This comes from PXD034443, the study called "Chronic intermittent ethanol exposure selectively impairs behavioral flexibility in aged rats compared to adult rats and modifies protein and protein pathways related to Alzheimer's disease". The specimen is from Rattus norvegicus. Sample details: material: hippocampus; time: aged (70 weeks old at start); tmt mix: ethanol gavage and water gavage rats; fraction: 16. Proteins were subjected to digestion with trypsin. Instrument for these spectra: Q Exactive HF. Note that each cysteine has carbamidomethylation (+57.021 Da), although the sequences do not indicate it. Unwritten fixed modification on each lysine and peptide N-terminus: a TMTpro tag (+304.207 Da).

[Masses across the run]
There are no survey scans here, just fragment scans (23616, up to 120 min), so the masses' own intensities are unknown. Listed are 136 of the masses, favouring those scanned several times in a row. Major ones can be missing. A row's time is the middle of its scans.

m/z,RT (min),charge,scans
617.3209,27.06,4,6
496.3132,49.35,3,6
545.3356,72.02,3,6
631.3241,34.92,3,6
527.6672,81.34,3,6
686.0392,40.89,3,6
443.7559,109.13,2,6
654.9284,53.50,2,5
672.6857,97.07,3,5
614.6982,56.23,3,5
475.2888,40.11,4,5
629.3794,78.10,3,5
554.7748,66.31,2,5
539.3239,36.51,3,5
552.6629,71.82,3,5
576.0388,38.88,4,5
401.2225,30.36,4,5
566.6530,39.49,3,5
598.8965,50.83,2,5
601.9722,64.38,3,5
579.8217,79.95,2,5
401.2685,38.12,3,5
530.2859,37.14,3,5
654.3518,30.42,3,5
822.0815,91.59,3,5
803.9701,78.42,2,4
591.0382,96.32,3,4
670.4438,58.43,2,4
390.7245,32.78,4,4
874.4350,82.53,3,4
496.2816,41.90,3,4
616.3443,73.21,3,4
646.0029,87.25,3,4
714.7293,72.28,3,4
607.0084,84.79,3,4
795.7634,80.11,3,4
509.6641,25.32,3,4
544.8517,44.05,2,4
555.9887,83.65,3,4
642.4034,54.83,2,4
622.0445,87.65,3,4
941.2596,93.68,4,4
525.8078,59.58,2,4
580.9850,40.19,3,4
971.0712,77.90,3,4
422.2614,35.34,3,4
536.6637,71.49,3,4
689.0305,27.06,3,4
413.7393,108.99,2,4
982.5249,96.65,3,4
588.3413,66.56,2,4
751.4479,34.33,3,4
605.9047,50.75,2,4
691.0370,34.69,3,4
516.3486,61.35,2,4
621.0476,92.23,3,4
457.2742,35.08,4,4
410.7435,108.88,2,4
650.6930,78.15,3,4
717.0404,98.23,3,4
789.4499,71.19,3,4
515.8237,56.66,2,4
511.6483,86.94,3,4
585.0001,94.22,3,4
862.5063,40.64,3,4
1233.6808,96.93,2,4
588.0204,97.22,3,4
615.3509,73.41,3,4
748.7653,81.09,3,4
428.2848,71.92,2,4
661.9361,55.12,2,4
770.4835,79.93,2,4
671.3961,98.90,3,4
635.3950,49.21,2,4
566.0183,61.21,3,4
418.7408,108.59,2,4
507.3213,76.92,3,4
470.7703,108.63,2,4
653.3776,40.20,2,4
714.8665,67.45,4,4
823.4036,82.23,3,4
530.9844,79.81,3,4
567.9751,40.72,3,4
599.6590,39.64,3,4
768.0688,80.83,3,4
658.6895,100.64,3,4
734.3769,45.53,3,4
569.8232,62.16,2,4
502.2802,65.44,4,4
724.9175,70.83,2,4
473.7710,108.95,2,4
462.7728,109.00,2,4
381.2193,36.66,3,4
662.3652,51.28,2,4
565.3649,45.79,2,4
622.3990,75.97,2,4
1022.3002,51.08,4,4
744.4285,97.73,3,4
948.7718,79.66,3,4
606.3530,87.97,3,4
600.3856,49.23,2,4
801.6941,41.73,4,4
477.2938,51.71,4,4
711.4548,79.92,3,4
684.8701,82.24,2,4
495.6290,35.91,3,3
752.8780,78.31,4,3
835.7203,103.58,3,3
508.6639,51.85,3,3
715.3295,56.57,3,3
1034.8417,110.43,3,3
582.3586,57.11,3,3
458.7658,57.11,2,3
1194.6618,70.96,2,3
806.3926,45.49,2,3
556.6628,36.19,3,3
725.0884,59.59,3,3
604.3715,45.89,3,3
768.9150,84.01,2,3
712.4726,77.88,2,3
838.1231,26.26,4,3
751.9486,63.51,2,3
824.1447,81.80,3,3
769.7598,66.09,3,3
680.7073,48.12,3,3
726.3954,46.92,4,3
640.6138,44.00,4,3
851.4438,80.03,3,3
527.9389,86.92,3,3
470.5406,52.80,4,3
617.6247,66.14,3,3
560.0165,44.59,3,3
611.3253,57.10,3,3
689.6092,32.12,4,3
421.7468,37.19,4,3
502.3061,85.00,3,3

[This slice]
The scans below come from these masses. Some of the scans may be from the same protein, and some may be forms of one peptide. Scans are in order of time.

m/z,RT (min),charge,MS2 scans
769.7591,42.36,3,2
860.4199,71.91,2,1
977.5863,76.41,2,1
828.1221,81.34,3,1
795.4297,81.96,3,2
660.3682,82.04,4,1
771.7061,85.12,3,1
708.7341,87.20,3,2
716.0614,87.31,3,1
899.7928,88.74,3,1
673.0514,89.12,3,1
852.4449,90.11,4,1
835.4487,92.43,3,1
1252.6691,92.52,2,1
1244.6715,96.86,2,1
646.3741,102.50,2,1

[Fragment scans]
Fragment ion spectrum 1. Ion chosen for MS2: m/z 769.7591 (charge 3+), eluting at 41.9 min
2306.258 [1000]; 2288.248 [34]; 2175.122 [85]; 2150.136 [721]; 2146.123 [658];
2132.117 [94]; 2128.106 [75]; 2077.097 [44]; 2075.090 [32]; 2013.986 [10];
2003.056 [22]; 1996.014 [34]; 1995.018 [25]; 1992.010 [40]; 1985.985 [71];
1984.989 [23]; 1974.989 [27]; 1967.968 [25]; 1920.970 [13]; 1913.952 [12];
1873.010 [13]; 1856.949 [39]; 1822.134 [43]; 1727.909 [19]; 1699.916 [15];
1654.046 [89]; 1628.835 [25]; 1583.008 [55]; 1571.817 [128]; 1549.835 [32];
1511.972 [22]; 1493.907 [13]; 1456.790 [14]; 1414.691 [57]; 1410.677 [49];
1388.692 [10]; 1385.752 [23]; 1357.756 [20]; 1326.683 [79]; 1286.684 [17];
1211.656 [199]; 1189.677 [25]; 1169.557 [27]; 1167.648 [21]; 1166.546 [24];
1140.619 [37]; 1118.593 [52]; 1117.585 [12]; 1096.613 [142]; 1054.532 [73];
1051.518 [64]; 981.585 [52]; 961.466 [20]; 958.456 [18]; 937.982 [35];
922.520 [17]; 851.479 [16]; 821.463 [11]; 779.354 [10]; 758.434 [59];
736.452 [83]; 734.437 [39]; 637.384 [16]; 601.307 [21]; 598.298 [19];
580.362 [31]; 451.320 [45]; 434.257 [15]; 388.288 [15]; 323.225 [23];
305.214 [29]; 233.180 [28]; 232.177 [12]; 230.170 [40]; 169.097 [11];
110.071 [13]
Labelled peaks: no assignments
Proposed sequence: not identified

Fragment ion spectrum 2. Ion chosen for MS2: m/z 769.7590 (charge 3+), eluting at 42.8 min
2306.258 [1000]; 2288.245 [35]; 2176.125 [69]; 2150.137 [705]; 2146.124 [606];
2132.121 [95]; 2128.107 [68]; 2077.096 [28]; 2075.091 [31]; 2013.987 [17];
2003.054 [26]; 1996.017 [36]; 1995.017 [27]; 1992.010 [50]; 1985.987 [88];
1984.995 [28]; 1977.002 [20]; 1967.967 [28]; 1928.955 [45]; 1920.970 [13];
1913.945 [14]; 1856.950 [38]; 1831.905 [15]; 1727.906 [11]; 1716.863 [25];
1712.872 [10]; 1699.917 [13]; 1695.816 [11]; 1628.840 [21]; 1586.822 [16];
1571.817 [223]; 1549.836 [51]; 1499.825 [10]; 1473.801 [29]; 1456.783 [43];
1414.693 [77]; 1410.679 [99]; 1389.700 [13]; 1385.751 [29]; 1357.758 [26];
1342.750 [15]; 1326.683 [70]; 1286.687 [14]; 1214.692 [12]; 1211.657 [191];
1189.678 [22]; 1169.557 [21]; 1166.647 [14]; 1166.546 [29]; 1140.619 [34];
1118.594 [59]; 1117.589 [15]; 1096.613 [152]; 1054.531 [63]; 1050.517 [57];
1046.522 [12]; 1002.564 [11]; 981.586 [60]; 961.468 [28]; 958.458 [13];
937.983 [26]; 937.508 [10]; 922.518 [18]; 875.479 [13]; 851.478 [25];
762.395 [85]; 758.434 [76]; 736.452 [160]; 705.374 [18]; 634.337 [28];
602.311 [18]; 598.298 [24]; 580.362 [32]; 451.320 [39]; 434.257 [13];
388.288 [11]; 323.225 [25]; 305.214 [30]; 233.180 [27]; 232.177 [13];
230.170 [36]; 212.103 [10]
Labelled peaks: no assignments
Proposed sequence: unidentified

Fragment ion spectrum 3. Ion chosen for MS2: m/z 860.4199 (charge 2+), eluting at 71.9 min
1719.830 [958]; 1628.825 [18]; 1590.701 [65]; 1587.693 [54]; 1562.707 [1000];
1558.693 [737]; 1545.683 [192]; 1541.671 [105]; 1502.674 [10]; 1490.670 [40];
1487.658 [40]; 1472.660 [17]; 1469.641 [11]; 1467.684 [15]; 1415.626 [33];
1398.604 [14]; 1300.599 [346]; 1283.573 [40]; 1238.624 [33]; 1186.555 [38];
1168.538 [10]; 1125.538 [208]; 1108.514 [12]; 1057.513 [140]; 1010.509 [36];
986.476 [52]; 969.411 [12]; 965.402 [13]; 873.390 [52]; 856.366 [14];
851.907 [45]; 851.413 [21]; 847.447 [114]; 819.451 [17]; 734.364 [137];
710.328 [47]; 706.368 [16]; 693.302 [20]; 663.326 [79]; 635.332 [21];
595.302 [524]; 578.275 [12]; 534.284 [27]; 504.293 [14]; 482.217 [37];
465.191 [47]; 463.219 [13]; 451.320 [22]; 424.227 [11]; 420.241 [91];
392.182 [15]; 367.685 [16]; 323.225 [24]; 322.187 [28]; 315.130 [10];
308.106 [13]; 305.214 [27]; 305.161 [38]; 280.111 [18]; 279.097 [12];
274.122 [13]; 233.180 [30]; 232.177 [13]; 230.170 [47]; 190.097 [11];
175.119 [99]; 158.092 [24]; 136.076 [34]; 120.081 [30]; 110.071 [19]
Labelled peaks: 175.119 -> y1, 322.187 -> y2, 482.217 -> y3, 595.302 -> y4, 710.328 -> y5, 873.390 -> y6, 986.476 -> y7, 1057.513 -> y8, 1186.555 -> y9, 1300.599 -> y10, 420.241 -> b1, 534.284 -> b2, 663.326 -> b3, 734.364 -> b4, 847.447 -> b5, 1010.509 -> b6, 1125.538 -> b7, 1238.624 -> b8, 158.092 -> y1-NH3, 305.161 -> y2-NH3, 465.191 -> y3-NH3, 578.275 -> y4-NH3, 693.302 -> y5-NH3, 856.366 -> y6-NH3, 1168.538 -> y9-H2O, 1283.573 -> y10-NH3, 1108.514 -> b7-NH3, 635.332 -> a3, 706.368 -> a4, 819.451 -> a5, 851.413 -> p-H2O(2+), 851.907 -> p-NH3(2+), 1719.830 -> p, 315.130 -> int. NEA, 392.182 -> int. LYD, 463.219 -> int. ALYD, 120.081 -> F immonium, 136.076 -> Y immonium, 305.214 -> intact tag
Proposed sequence: DNEALYDICFR (confident)

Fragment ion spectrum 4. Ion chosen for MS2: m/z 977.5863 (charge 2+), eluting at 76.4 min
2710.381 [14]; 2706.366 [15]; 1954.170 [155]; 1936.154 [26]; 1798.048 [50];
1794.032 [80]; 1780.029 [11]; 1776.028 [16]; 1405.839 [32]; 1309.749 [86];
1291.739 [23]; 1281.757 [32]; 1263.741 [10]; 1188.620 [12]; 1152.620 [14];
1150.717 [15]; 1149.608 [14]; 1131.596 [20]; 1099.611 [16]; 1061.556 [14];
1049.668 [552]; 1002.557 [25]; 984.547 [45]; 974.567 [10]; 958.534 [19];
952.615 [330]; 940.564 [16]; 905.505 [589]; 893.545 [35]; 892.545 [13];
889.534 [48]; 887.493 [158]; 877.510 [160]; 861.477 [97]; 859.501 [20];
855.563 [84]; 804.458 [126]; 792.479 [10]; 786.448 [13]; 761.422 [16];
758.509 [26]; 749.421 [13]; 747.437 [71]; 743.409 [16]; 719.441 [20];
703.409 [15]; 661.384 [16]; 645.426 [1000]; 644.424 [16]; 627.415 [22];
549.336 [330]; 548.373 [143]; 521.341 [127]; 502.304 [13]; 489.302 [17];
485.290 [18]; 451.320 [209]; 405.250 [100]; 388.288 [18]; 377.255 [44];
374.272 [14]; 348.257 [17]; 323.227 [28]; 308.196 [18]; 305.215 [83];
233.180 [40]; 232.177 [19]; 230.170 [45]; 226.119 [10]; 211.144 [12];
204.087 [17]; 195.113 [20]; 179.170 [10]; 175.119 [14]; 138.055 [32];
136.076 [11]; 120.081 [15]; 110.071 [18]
Labelled peaks: 451.320 -> y1, 548.373 -> y2, 645.426 -> y3, 758.509 -> y4, 855.563 -> y5, 952.615 -> y6, 1049.668 -> y7, 1150.717 -> y8, 1405.839 -> y11, 549.336 -> b2, 747.437 -> b4, 804.458 -> b5, 905.505 -> b6, 1002.557 -> b7, 1099.611 -> b8, 1309.749 -> b10, 627.415 -> y3-H2O, 786.448 -> b5-H2O, 887.493 -> b6-H2O, 984.547 -> b7-H2O, 1291.739 -> b10-H2O, 374.272 -> a1, 521.341 -> a2, 719.441 -> a4, 877.510 -> a6, 974.567 -> a7, 1281.757 -> a10, 1954.170 -> p, 195.113 -> int. PP, 211.144 -> int. PL, 308.196 -> int. PPL, 405.250 -> int. PPPL, 502.304 -> int. PPPLP, 120.081 -> F immonium, 305.215 -> intact tag
Proposed sequence: PFPTGTPPPLPPK (confident)

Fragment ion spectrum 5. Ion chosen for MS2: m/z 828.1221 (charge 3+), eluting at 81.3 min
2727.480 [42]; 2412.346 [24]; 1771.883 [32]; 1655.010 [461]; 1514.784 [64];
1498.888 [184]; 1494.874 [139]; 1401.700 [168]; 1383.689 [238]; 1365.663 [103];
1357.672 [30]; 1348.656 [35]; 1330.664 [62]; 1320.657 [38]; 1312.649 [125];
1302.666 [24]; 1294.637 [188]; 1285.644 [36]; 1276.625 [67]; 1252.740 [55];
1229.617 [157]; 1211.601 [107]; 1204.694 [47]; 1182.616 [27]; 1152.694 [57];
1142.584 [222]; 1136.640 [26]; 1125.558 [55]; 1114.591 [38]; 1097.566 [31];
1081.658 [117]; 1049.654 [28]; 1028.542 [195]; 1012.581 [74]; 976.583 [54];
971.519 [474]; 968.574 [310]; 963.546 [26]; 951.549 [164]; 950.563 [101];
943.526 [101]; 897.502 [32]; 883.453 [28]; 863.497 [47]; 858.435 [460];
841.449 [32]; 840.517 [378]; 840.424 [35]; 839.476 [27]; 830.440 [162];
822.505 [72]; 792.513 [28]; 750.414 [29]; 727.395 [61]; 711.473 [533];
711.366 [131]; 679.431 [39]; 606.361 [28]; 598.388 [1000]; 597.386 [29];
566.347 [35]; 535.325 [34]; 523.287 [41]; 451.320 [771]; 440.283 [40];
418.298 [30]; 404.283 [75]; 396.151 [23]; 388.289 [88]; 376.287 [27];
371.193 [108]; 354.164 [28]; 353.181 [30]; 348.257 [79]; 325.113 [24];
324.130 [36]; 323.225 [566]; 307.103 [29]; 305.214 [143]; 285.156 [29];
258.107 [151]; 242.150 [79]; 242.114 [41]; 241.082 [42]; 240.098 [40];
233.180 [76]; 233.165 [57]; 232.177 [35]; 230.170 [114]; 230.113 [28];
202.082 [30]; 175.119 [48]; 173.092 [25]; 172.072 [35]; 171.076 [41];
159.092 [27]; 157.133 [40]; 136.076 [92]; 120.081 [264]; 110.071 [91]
Labelled peaks: 451.320 -> y1, 598.388 -> y2, 711.473 -> y3, 840.517 -> y4, 968.574 -> y5, 1081.658 -> y6, 1152.694 -> y7, 523.287 -> b2, 711.366 -> b4, 858.435 -> b5, 971.519 -> b6, 1028.542 -> b7, 1142.584 -> b8, 1229.617 -> b9, 1330.664 -> b10, 1401.700 -> b11, 1514.784 -> b12, 1771.883 -> b14, 822.505 -> y4-H2O, 950.563 -> y5-H2O, 951.549 -> y5-NH3, 840.424 -> b5-H2O, 1125.558 -> b8-NH3, 1211.601 -> b9-H2O, 1312.649 -> b10-H2O, 1383.689 -> b11-H2O, 830.440 -> a5, 943.526 -> a6, 1114.591 -> a8, 1302.666 -> a10, 172.072 -> int. GN, 173.092 -> int. TA, 202.082 -> int. NS, 230.113 -> int. QE-CO, 240.098 -> int. QE-H2O, 242.150 -> int. IQ, 258.107 -> int. QE, 285.156 -> int. IGN, 353.181 -> int. IQE-H2O, 371.193 -> int. IQE, 120.081 -> F immonium, 305.214 -> intact tag
Proposed sequence: MSSTFIGNSTAIQELFK (leaning) or M(+15.99)ASTFIGNSTAIQELFK (doubtful)

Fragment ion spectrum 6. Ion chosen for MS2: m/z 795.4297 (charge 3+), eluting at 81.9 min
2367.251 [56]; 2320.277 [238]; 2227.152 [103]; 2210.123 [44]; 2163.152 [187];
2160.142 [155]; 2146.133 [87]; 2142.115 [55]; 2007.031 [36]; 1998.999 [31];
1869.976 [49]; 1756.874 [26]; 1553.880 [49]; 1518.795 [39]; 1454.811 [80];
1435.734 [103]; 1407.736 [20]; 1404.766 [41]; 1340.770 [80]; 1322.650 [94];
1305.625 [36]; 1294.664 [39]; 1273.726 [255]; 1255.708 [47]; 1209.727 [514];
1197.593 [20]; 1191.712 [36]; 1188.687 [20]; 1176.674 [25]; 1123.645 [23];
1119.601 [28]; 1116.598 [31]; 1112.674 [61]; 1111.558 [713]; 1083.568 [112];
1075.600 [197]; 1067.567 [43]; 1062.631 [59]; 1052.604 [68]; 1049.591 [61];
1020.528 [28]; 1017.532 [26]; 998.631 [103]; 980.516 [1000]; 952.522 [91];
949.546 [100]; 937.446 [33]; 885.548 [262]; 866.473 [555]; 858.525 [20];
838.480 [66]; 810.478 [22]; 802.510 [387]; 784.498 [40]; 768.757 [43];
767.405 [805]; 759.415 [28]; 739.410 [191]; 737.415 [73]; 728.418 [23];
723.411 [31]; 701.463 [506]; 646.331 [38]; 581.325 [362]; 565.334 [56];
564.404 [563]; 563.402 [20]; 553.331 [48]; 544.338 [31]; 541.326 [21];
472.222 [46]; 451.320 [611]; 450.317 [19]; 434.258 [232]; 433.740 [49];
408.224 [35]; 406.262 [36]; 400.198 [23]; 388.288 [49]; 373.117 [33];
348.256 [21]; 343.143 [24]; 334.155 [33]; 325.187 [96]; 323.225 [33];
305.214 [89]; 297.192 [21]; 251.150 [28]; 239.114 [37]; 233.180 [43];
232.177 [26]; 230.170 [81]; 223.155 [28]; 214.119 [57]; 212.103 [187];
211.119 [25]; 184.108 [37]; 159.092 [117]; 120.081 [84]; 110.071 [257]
Labelled peaks: 451.320 -> y1, 564.404 -> y2, 701.463 -> y3, 802.510 -> y4, 949.546 -> y5, 1062.631 -> y6, 1176.674 -> y7, 1273.726 -> y8, 1404.766 -> y9, 434.258 -> b1, 581.325 -> b2, 767.405 -> b3, 866.473 -> b4, 980.516 -> b5, 1111.558 -> b6, 1322.650 -> b8, 1435.734 -> b9, 784.498 -> y4-H2O, 885.548 -> y5-CH4SO, 998.631 -> y6-CH4SO, 1112.674 -> y7-CH4SO, 1209.727 -> y8-CH4SO, 1255.708 -> y8-H2O, 1340.770 -> y9-CH4SO, 1454.811 -> y10-CH4SO, 1553.880 -> y11-CH4SO, 1305.625 -> b8-NH3, 1756.874 -> b12-CH4SO, 1869.976 -> b13-CH4SO, 406.262 -> a1, 553.331 -> a2, 739.410 -> a3, 838.480 -> a4, 952.522 -> a5, 1083.568 -> a6, 1294.664 -> a8, 1407.736 -> a9, 184.108 -> int. PN-CO, 211.119 -> int. TH-CO, 212.103 -> int. PN, 214.119 -> int. VN, 223.155 -> int. HL-CO, 239.114 -> int. TH, 251.150 -> int. HL, 325.187 -> int. PNL, 334.155 -> int. FW, 343.143 -> int. NMP, 400.198 -> int. WVN, 472.222 -> int. PNLM(+15.99), 110.071 -> H immonium, 120.081 -> F immonium, 159.092 -> W immonium, 305.214 -> intact tag
Proposed sequence: EFWVNMPNLM(+15.99)THLK (confident)

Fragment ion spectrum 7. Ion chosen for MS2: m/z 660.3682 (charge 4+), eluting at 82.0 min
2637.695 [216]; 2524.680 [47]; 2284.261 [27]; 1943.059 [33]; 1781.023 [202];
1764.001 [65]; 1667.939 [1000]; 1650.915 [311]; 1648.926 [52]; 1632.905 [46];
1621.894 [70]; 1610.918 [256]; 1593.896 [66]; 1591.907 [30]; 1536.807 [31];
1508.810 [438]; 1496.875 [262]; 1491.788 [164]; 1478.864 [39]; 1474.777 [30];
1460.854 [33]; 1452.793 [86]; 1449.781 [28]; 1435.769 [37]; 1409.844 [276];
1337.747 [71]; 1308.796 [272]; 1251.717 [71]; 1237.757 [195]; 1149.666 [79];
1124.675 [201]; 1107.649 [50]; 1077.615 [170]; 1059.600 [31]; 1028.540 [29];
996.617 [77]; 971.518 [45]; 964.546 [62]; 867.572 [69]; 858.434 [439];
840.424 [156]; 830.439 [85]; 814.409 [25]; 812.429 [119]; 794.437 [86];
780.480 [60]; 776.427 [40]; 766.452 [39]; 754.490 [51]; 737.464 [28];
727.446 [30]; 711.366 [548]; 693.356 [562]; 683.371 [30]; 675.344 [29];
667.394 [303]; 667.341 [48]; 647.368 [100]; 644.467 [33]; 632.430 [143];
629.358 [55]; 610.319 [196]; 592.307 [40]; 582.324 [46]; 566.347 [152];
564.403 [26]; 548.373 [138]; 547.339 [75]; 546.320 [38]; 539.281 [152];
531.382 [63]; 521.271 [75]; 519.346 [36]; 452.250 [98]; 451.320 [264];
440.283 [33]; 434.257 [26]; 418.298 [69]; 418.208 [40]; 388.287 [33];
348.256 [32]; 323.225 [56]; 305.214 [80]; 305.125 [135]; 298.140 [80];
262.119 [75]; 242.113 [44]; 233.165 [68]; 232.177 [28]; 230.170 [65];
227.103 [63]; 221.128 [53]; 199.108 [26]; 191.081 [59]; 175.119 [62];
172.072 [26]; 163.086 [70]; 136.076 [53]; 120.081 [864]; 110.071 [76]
Labelled peaks: 175.119 -> y1, 754.490 -> y3, 867.572 -> y4, 996.617 -> y5, 1124.675 -> y6, 1237.757 -> y7, 1308.796 -> y8, 1409.844 -> y9, 1496.875 -> y10, 1610.918 -> y11, 1667.939 -> y12, 1781.023 -> y13, 964.546 -> y14(2+), 452.250 -> b1, 539.281 -> b2, 610.319 -> b3, 711.366 -> b4, 858.434 -> b5, 971.518 -> b6, 1028.540 -> b7, 737.464 -> y3-NH3, 1107.649 -> y6-NH3, 1478.864 -> y10-H2O, 1593.896 -> y11-NH3, 1650.915 -> y12-NH3, 1764.001 -> y13-NH3, 521.271 -> b2-H2O, 546.320 -> b3-CH4SO, 592.307 -> b3-H2O, 647.368 -> b4-CH4SO, 693.356 -> b4-H2O, 794.437 -> b5-CH4SO, 840.424 -> b5-H2O, 582.324 -> a3, 683.371 -> a4, 830.439 -> a5, 172.072 -> int. GN, 120.081 -> F immonium, 305.214 -> intact tag
Proposed sequence: M(+15.99)SATFIGNSTAIQELFKR (fairly confident)

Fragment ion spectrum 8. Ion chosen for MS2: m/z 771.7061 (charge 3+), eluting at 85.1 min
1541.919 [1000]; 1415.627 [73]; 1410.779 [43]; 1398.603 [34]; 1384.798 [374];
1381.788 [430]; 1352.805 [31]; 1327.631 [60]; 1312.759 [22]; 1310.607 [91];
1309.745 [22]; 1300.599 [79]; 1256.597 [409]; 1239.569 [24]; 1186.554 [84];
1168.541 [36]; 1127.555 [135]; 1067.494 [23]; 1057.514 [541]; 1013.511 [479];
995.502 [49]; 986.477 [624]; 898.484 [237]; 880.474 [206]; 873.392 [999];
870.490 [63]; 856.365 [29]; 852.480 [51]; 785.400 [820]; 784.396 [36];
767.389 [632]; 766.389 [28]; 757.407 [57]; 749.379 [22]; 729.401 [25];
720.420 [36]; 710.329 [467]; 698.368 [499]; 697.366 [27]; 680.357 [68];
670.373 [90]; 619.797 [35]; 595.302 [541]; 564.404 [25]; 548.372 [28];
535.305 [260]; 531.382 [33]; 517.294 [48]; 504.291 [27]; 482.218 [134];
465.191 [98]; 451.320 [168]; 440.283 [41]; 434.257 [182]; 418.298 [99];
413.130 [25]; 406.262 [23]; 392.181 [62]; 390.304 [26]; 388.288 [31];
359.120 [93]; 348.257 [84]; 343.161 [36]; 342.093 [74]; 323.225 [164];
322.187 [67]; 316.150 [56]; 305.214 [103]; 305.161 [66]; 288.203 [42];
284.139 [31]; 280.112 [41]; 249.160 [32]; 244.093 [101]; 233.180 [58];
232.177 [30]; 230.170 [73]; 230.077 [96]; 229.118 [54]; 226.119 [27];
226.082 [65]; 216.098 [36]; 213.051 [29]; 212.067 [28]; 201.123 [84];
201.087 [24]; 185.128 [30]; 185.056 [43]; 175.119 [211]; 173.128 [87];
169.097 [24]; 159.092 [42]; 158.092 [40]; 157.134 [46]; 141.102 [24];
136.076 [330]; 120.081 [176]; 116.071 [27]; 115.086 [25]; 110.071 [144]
Compared with scan 3, the neutral mass is about 593.27 Da heavier. The peaks in common include scan 3's y3, y4, y5, y6, y7, y8, y9 and y10. Moved by the same mass: that scan's b1 to 1013.511 (b6 here), b2 to 1127.555 (b7 here), b3 to 1256.597 (b8 here), b4 to 1327.631 (b9 here).
Labelled peaks: 175.119 -> y1, 322.187 -> y2, 482.218 -> y3, 595.302 -> y4, 710.329 -> y5, 873.392 -> y6, 986.477 -> y7, 1057.514 -> y8, 1186.554 -> y9, 1300.599 -> y10, 1415.627 -> y11, 434.257 -> b1, 535.305 -> b2, 698.368 -> b3, 785.400 -> b4, 898.484 -> b5, 1013.511 -> b6, 1127.555 -> b7, 1256.597 -> b8, 1327.631 -> b9, 158.092 -> y1-NH3, 305.161 -> y2-NH3, 465.191 -> y3-NH3, 856.365 -> y6-NH3, 1168.541 -> y9-H2O, 1398.603 -> y11-NH3, 517.294 -> b2-H2O, 680.357 -> b3-H2O, 767.389 -> b4-H2O, 880.474 -> b5-H2O, 995.502 -> b6-H2O, 1239.569 -> b8-NH3, 1310.607 -> b9-NH3, 406.262 -> a1, 670.373 -> a3, 757.407 -> a4, 870.490 -> a5, 157.134 -> int. AL-CO, 173.128 -> int. SI-CO, 185.128 -> int. AL, 201.087 -> int. EA, 201.123 -> int. SI, 216.098 -> int. NE-CO, 226.082 -> int. NE-H2O, 229.118 -> int. ID, 230.077 -> int. DN, 244.093 -> int. NE, 316.150 -> int. SID, 343.161 -> int. IDN, 359.120 -> int. DNE, 392.181 -> int. LYD, 120.081 -> F immonium, 136.076 -> Y immonium, 305.214 -> intact tag
Proposed sequence: ETYSIDNEALYDICFR (confident)

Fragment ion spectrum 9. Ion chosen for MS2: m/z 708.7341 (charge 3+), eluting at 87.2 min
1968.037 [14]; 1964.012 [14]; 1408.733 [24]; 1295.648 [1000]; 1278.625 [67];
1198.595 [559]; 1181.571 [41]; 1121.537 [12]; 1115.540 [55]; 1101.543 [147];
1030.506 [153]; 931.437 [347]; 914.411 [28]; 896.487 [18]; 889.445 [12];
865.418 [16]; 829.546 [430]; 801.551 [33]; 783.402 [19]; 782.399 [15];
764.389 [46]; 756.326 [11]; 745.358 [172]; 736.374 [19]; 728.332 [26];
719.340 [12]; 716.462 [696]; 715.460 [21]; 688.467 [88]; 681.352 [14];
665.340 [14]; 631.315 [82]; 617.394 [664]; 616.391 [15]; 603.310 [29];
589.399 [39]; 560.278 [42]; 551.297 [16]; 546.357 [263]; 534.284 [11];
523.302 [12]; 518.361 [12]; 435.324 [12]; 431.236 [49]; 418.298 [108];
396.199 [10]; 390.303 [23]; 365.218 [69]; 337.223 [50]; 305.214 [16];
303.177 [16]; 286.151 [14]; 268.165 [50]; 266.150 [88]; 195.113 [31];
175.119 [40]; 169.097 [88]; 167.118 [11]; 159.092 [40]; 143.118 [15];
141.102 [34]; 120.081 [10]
Labelled peaks: 175.119 -> y1, 303.177 -> y2, 431.236 -> y3, 560.278 -> y4, 631.315 -> y5, 745.358 -> y6, 931.437 -> y7, 1030.506 -> y8, 1101.543 -> y9, 1198.595 -> y10, 1295.648 -> y11, 1408.733 -> y12, 418.298 -> b1, 546.357 -> b2, 617.394 -> b3, 716.462 -> b4, 829.546 -> b5, 286.151 -> y2-NH3, 728.332 -> y6-NH3, 914.411 -> y7-NH3, 1181.571 -> y10-NH3, 1278.625 -> y11-NH3, 390.303 -> a1, 518.361 -> a2, 589.399 -> a3, 688.467 -> a4, 801.551 -> a5, 141.102 -> int. PA-CO, 167.118 -> int. PP-CO, 169.097 -> int. PA, 195.113 -> int. PP, 266.150 -> int. PPA, 268.165 -> int. PAV, 365.218 -> int. PPAV, 551.297 -> int. PPAVW, 665.340 -> int. PPAVWN, 159.092 -> W immonium, 305.214 -> intact tag
Proposed sequence: LQAVLPPAVWNAEQQR (confident)

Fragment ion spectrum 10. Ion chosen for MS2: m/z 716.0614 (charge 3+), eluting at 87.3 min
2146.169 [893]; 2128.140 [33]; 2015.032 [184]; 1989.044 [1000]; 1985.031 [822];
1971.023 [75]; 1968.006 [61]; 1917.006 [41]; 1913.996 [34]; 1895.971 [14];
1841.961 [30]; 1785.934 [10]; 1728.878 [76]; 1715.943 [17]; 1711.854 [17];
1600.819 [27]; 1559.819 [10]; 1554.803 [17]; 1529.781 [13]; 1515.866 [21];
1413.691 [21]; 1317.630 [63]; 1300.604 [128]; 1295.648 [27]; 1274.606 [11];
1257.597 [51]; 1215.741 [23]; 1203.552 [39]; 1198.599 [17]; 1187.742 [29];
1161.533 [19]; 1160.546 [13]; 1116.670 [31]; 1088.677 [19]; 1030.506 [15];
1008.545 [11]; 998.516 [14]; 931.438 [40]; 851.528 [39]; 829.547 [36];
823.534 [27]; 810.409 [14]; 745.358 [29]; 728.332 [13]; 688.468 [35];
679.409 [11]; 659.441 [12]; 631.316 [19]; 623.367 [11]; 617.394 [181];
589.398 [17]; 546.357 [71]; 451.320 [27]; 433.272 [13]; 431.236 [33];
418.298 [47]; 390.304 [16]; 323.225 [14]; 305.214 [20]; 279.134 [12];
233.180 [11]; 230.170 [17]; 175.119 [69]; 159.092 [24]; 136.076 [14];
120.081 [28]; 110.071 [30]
Labelled peaks: no assignments
Proposed sequence: unknown

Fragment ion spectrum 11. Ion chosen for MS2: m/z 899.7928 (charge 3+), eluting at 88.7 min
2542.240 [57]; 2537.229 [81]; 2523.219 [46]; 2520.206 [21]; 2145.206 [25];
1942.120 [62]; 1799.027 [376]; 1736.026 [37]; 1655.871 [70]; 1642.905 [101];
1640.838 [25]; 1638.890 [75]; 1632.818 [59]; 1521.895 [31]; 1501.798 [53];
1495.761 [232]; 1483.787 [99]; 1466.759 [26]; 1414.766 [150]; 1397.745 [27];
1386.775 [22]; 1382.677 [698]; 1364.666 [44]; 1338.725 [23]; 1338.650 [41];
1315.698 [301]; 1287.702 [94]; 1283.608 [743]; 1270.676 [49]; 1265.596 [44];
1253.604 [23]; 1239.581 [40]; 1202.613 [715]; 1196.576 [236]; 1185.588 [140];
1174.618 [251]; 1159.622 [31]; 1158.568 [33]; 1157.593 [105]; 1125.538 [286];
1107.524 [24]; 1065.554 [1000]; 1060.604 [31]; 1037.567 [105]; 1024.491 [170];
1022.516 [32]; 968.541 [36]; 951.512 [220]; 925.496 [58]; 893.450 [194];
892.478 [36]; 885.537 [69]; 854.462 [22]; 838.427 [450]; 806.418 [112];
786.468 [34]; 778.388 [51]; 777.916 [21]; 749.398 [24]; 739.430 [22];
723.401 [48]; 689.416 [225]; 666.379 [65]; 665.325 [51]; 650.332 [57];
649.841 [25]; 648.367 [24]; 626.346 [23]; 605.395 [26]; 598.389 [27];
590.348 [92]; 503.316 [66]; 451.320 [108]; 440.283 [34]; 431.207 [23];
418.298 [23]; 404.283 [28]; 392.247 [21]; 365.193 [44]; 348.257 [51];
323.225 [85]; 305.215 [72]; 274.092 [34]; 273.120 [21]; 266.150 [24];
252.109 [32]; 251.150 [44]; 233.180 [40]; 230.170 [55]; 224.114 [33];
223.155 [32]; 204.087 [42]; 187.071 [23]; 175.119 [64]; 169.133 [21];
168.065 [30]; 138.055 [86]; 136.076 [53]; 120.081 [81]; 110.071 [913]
Labelled peaks: 175.119 -> y1, 650.332 -> y5, 749.398 -> y6, 806.418 -> y7, 893.450 -> y8, 1024.491 -> y9, 1125.538 -> y10, 1196.576 -> y11, 1283.608 -> y12, 1382.677 -> y13, 1495.761 -> y14, 1632.818 -> y15, 503.316 -> b2, 666.379 -> b3, 723.401 -> b4, 838.427 -> b5, 951.512 -> b6, 1065.554 -> b7, 1202.613 -> b8, 1315.698 -> b9, 1414.766 -> b10, 1501.798 -> b11, 431.207 -> y3-NH3, 1107.524 -> y10-H2O, 1265.596 -> y12-H2O, 1364.666 -> y13-H2O, 648.367 -> b3-H2O, 1185.588 -> b8-NH3, 649.841 -> b9-NH3(2+), 1397.745 -> b10-NH3, 1483.787 -> b11-H2O, 777.916 -> b12-H2O(2+), 1655.871 -> b13-H2O, 1174.618 -> a8, 1287.702 -> a9, 1386.775 -> a10, 223.155 -> int. HL-CO, 224.114 -> int. NH-CO, 251.150 -> int. HL, 252.109 -> int. NH, 365.193 -> int. LNH, 110.071 -> H immonium, 136.076 -> Y immonium, 305.215 -> intact tag
Proposed sequence: PTYGDLNHLVSATMSGVTTCLR (confident)

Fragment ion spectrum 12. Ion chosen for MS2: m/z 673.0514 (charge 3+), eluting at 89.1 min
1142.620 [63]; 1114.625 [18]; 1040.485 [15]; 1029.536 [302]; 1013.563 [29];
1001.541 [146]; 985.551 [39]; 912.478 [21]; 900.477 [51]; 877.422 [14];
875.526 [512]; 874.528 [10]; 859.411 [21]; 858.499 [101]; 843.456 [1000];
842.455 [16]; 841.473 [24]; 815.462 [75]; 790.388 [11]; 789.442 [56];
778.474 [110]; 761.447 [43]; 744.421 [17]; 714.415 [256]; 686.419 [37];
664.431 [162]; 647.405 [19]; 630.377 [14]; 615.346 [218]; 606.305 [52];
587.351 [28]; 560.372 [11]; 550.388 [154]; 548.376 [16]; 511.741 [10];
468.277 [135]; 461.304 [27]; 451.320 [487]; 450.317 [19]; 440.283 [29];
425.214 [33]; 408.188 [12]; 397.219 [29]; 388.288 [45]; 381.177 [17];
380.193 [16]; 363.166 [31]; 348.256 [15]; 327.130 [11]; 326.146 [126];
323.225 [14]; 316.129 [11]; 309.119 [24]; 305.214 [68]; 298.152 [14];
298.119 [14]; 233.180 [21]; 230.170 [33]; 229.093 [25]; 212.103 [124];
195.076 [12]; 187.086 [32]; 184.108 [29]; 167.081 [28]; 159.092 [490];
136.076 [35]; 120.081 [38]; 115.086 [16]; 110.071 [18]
Labelled peaks: 451.320 -> y1, 550.388 -> y2, 664.431 -> y3, 778.474 -> y4, 875.526 -> y5, 468.277 -> b1, 615.346 -> b2, 714.415 -> b3, 843.456 -> b4, 1029.536 -> b5, 1142.620 -> b6, 647.405 -> y3-NH3, 761.447 -> y4-NH3, 858.499 -> y5-NH3, 440.283 -> a1, 587.351 -> a2, 686.419 -> a3, 815.462 -> a4, 1001.541 -> a5, 1114.625 -> a6, 184.108 -> int. PN-CO, 212.103 -> int. PN, 229.093 -> int. NN, 298.119 -> int. EW-H2O, 316.129 -> int. EW, 326.146 -> int. PNN, 425.214 -> int. PNNV, 120.081 -> F immonium, 136.076 -> Y immonium, 159.092 -> W immonium, 305.214 -> intact tag
Proposed sequence: YFVEWIPNNVK (confident)

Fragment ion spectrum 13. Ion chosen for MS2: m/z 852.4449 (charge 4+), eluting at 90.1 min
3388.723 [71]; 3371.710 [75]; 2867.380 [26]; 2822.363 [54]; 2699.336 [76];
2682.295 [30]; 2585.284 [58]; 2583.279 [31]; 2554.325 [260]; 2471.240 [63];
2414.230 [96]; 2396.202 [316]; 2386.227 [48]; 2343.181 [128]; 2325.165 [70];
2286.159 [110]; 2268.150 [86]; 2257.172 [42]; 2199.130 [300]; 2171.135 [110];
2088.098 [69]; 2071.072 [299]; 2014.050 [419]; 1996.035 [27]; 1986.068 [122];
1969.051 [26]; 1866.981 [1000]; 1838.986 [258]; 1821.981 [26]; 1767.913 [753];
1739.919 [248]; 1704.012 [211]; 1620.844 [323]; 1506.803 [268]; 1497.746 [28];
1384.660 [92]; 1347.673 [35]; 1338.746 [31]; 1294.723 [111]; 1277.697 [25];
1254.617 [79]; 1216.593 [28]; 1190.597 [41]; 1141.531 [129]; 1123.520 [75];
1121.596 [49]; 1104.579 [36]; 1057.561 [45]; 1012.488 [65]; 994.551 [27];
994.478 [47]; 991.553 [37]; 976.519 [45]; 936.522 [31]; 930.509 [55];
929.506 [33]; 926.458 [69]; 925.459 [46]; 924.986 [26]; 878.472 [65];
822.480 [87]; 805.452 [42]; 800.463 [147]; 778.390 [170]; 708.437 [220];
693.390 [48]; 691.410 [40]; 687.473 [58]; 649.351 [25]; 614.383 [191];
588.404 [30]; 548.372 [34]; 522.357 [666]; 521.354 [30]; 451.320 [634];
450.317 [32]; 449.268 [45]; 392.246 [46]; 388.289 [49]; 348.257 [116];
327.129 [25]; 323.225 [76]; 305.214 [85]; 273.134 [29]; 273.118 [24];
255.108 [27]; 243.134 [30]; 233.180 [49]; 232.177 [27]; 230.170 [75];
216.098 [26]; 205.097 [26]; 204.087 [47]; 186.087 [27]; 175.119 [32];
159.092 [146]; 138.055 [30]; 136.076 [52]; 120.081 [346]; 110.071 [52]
Labelled peaks: 451.320 -> y1, 522.357 -> y2, 708.437 -> y3, 822.480 -> y4, 936.522 -> y5, 1121.596 -> y8, 392.246 -> b1, 449.268 -> b2, 693.390 -> b4, 878.472 -> b6, 991.553 -> b7, 1294.723 -> b9, 1506.803 -> b11, 1620.844 -> b12, 1767.913 -> b13, 1866.981 -> b14, 2014.050 -> b15, 2071.072 -> b16, 2199.130 -> b17, 2286.159 -> b18, 2343.181 -> b19, 2414.230 -> b20, 2471.240 -> b21, 2585.284 -> b22, 2699.336 -> b23, 691.410 -> y3-NH3, 805.452 -> y4-NH3, 976.519 -> y6-NH3, 1104.579 -> y8-NH3, 1277.697 -> b9-NH3, 924.986 -> b14-H2O(2+), 1996.035 -> b15-H2O, 2268.150 -> b18-H2O, 2325.165 -> b19-H2O, 2396.202 -> b20-H2O, 2682.295 -> b23-NH3, 2867.380 -> b24-H2O, 1739.919 -> a13, 1838.986 -> a14, 1986.068 -> a15, 2171.135 -> a17, 2386.227 -> a20, 186.087 -> int. GQ, 205.097 -> int. FG, 216.098 -> int. QS, 255.108 -> int. GQS-H2O, 273.118 -> int. GQS, 327.129 -> int. PDN, 120.081 -> F immonium, 159.092 -> W immonium, 305.214 -> intact tag
Proposed sequence: SGPFGQIFRPDNFVFGQSGAGNNWAK (confident)
Probably mixed in: ENTEFSELELQEWYK/3 at m/z 851.77, with 614.383 -> y2, 649.351 -> b3, 778.390 -> b4, 800.463 -> y3, 925.459 -> b5, 929.506 -> y4, 1012.488 -> b6, 1057.561 -> y5, 1141.531 -> b7, 1254.617 -> b8

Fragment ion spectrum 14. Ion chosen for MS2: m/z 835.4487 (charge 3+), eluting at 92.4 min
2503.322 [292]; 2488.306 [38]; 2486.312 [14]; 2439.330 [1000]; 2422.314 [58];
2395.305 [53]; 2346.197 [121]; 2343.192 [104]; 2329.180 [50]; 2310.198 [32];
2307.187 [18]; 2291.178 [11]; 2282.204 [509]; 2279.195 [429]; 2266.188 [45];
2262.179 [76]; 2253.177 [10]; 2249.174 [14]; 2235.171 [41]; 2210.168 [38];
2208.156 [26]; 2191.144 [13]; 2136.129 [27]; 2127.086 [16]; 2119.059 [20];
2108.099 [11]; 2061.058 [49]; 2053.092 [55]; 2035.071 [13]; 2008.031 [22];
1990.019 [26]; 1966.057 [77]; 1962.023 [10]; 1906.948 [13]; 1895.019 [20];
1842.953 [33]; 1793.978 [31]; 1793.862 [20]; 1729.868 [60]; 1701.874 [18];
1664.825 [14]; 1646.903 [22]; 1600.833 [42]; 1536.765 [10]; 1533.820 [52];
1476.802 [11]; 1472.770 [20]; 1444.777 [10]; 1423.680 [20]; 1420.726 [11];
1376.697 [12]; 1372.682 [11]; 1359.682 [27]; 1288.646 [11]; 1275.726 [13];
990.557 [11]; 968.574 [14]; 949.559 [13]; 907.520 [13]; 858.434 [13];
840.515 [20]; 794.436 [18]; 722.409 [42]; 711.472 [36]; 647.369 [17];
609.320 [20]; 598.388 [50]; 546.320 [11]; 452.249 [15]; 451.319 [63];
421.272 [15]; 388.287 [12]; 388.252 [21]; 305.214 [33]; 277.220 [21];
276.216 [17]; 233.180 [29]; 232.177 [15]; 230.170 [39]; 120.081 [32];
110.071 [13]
Labelled peaks: no assignments
Proposed sequence: none found

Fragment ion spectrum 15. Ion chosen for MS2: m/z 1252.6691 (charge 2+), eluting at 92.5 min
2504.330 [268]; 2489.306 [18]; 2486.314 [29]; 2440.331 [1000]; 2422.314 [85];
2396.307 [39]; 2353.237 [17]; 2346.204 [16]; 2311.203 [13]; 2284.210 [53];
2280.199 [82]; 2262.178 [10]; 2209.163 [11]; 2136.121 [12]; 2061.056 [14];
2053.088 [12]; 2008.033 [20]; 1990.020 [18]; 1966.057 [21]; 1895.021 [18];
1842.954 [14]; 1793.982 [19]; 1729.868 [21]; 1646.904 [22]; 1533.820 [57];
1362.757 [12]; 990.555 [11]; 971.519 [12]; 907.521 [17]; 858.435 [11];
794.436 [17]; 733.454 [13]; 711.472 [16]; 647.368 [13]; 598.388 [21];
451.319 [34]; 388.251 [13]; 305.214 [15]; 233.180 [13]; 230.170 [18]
Labelled peaks: 451.319 -> y1, 598.388 -> y2, 711.472 -> y3, 990.555 -> y5, 1362.757 -> y9, 1533.820 -> y11, 1646.904 -> y12, 1793.982 -> y13, 1895.021 -> y14, 1966.057 -> y15, 2053.088 -> y16, 858.435 -> b5, 971.519 -> b6, 647.368 -> b4-CH4SO, 794.436 -> b5-CH4SO, 907.521 -> b6-CH4SO, 1729.868 -> b14-CH4SO, 1842.954 -> b15-CH4SO, 1990.020 -> b16-CH4SO, 2504.330 -> p, 305.214 -> intact tag
Proposed sequence: M(+15.99)SATFIGNSTAIQELFK + a sodium ion in place of a proton (+21.982 Da) (site open) (tentative)

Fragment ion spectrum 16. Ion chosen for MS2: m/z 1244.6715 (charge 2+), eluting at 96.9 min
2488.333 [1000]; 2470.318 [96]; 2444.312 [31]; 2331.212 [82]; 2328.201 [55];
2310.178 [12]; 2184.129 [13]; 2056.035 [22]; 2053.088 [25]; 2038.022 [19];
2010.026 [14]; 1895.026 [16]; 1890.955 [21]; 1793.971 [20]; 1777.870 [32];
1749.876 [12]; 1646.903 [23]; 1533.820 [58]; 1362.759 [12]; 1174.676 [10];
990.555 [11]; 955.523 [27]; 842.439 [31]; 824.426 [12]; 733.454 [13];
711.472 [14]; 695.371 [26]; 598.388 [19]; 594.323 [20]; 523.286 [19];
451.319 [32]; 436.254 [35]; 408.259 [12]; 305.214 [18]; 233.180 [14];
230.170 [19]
Labelled peaks: 451.319 -> y1, 598.388 -> y2, 711.472 -> y3, 990.555 -> y5, 1174.676 -> y7, 1362.759 -> y9, 1533.820 -> y11, 1646.903 -> y12, 1793.971 -> y13, 1895.026 -> y14, 2053.088 -> y16, 436.254 -> b1, 523.286 -> b2, 594.323 -> b3, 695.371 -> b4, 842.439 -> b5, 955.523 -> b6, 1777.870 -> b14, 1890.955 -> b15, 2038.022 -> b16, 824.426 -> b5-H2O, 408.259 -> a1, 1749.876 -> a14, 2010.026 -> a16, 2488.333 -> p, 305.214 -> intact tag
Proposed sequence: MSATFIGNSTAIQELFK plus a sodium ion in place of a proton (+21.982 Da), site not determined (fairly confident)

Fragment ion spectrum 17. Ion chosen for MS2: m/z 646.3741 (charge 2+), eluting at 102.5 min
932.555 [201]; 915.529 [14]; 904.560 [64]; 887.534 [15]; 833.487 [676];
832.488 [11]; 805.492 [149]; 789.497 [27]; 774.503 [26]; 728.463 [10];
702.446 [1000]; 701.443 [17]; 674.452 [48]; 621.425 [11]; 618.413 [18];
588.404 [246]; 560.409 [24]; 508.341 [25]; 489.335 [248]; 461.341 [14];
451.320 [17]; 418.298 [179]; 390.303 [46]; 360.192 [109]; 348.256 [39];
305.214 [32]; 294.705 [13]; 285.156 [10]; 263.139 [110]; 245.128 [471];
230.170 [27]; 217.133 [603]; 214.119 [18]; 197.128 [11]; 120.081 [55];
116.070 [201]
Labelled peaks: 116.070 -> y1, 263.139 -> y2, 360.192 -> y3, 418.298 -> b1, 489.335 -> b2, 588.404 -> b3, 702.446 -> b4, 833.487 -> b5, 932.555 -> b6, 245.128 -> y2-H2O, 915.529 -> b6-NH3, 390.303 -> a1, 461.341 -> a2, 560.409 -> a3, 674.452 -> a4, 805.492 -> a5, 904.560 -> a6, 197.128 -> int. VP, 214.119 -> int. VN, 285.156 -> int. AVN, 120.081 -> F immonium, 305.214 -> intact tag
Proposed sequence: LAVNMVPFP (confident)

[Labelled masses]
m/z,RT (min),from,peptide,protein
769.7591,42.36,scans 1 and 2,unknown,-
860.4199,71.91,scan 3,DNEALYDICFR,Tubb2a (or a close relative)
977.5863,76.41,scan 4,PFPTGTPPPLPPK,Sgip1
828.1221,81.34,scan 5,MSSTFIGNSTAIQELFK (uncertain),"Tubb3, if the peptide is right"
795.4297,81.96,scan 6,EFWVNMPNLM(+15.99)THLK,Sgip1
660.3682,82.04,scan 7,M(+15.99)SATFIGNSTAIQELFKR,-
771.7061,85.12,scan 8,ETYSIDNEALYDICFR,Tubb2a
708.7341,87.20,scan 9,LQAVLPPAVWNAEQQR,Sgip1
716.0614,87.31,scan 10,unknown,-
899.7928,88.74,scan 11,PTYGDLNHLVSATMSGVTTCLR,Tubb2a (or a close relative)
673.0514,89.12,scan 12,YFVEWIPNNVK,Tubb2a (or a close relative)
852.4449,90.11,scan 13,SGPFGQIFRPDNFVFGQSGAGNNWAK,Tubb2a (or a close relative)
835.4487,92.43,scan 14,unknown,-
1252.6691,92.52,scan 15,M(+15.99)SATFIGNSTAIQELFK + a sodium ion in place of a proton (+21.982 Da) (site open) (only a guess),"Tubb2a (or a close relative), if the peptide is right"
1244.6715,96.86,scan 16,"MSATFIGNSTAIQELFK and a sodium ion in place of a proton (+21.982 Da), position not fixed by the fragments",Tubb2a (or a close relative)
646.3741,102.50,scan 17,LAVNMVPFP,Tubb2a (or a close relative)

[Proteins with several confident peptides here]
- Scans 3, 8, 11, 12, 13, 16 and 17: 7 peptides of Tubulin beta-2A chain (Tubb2a, P85108). These scans cover residues 78-103, 198-213, 220-241, 253-261, 340-350 and 363-379 of its 445 residues. 6 of the peptides could also come from a close relative. Scan 15 may belong here too.
- Scans 4, 6 and 9: 3 peptides of SH3-containing GRB2-like protein 3-interacting protein 1 (Sgip1, P0DJJ3). These scans cover residues 242-254, 643-656 and 735-750 of its 827 residues.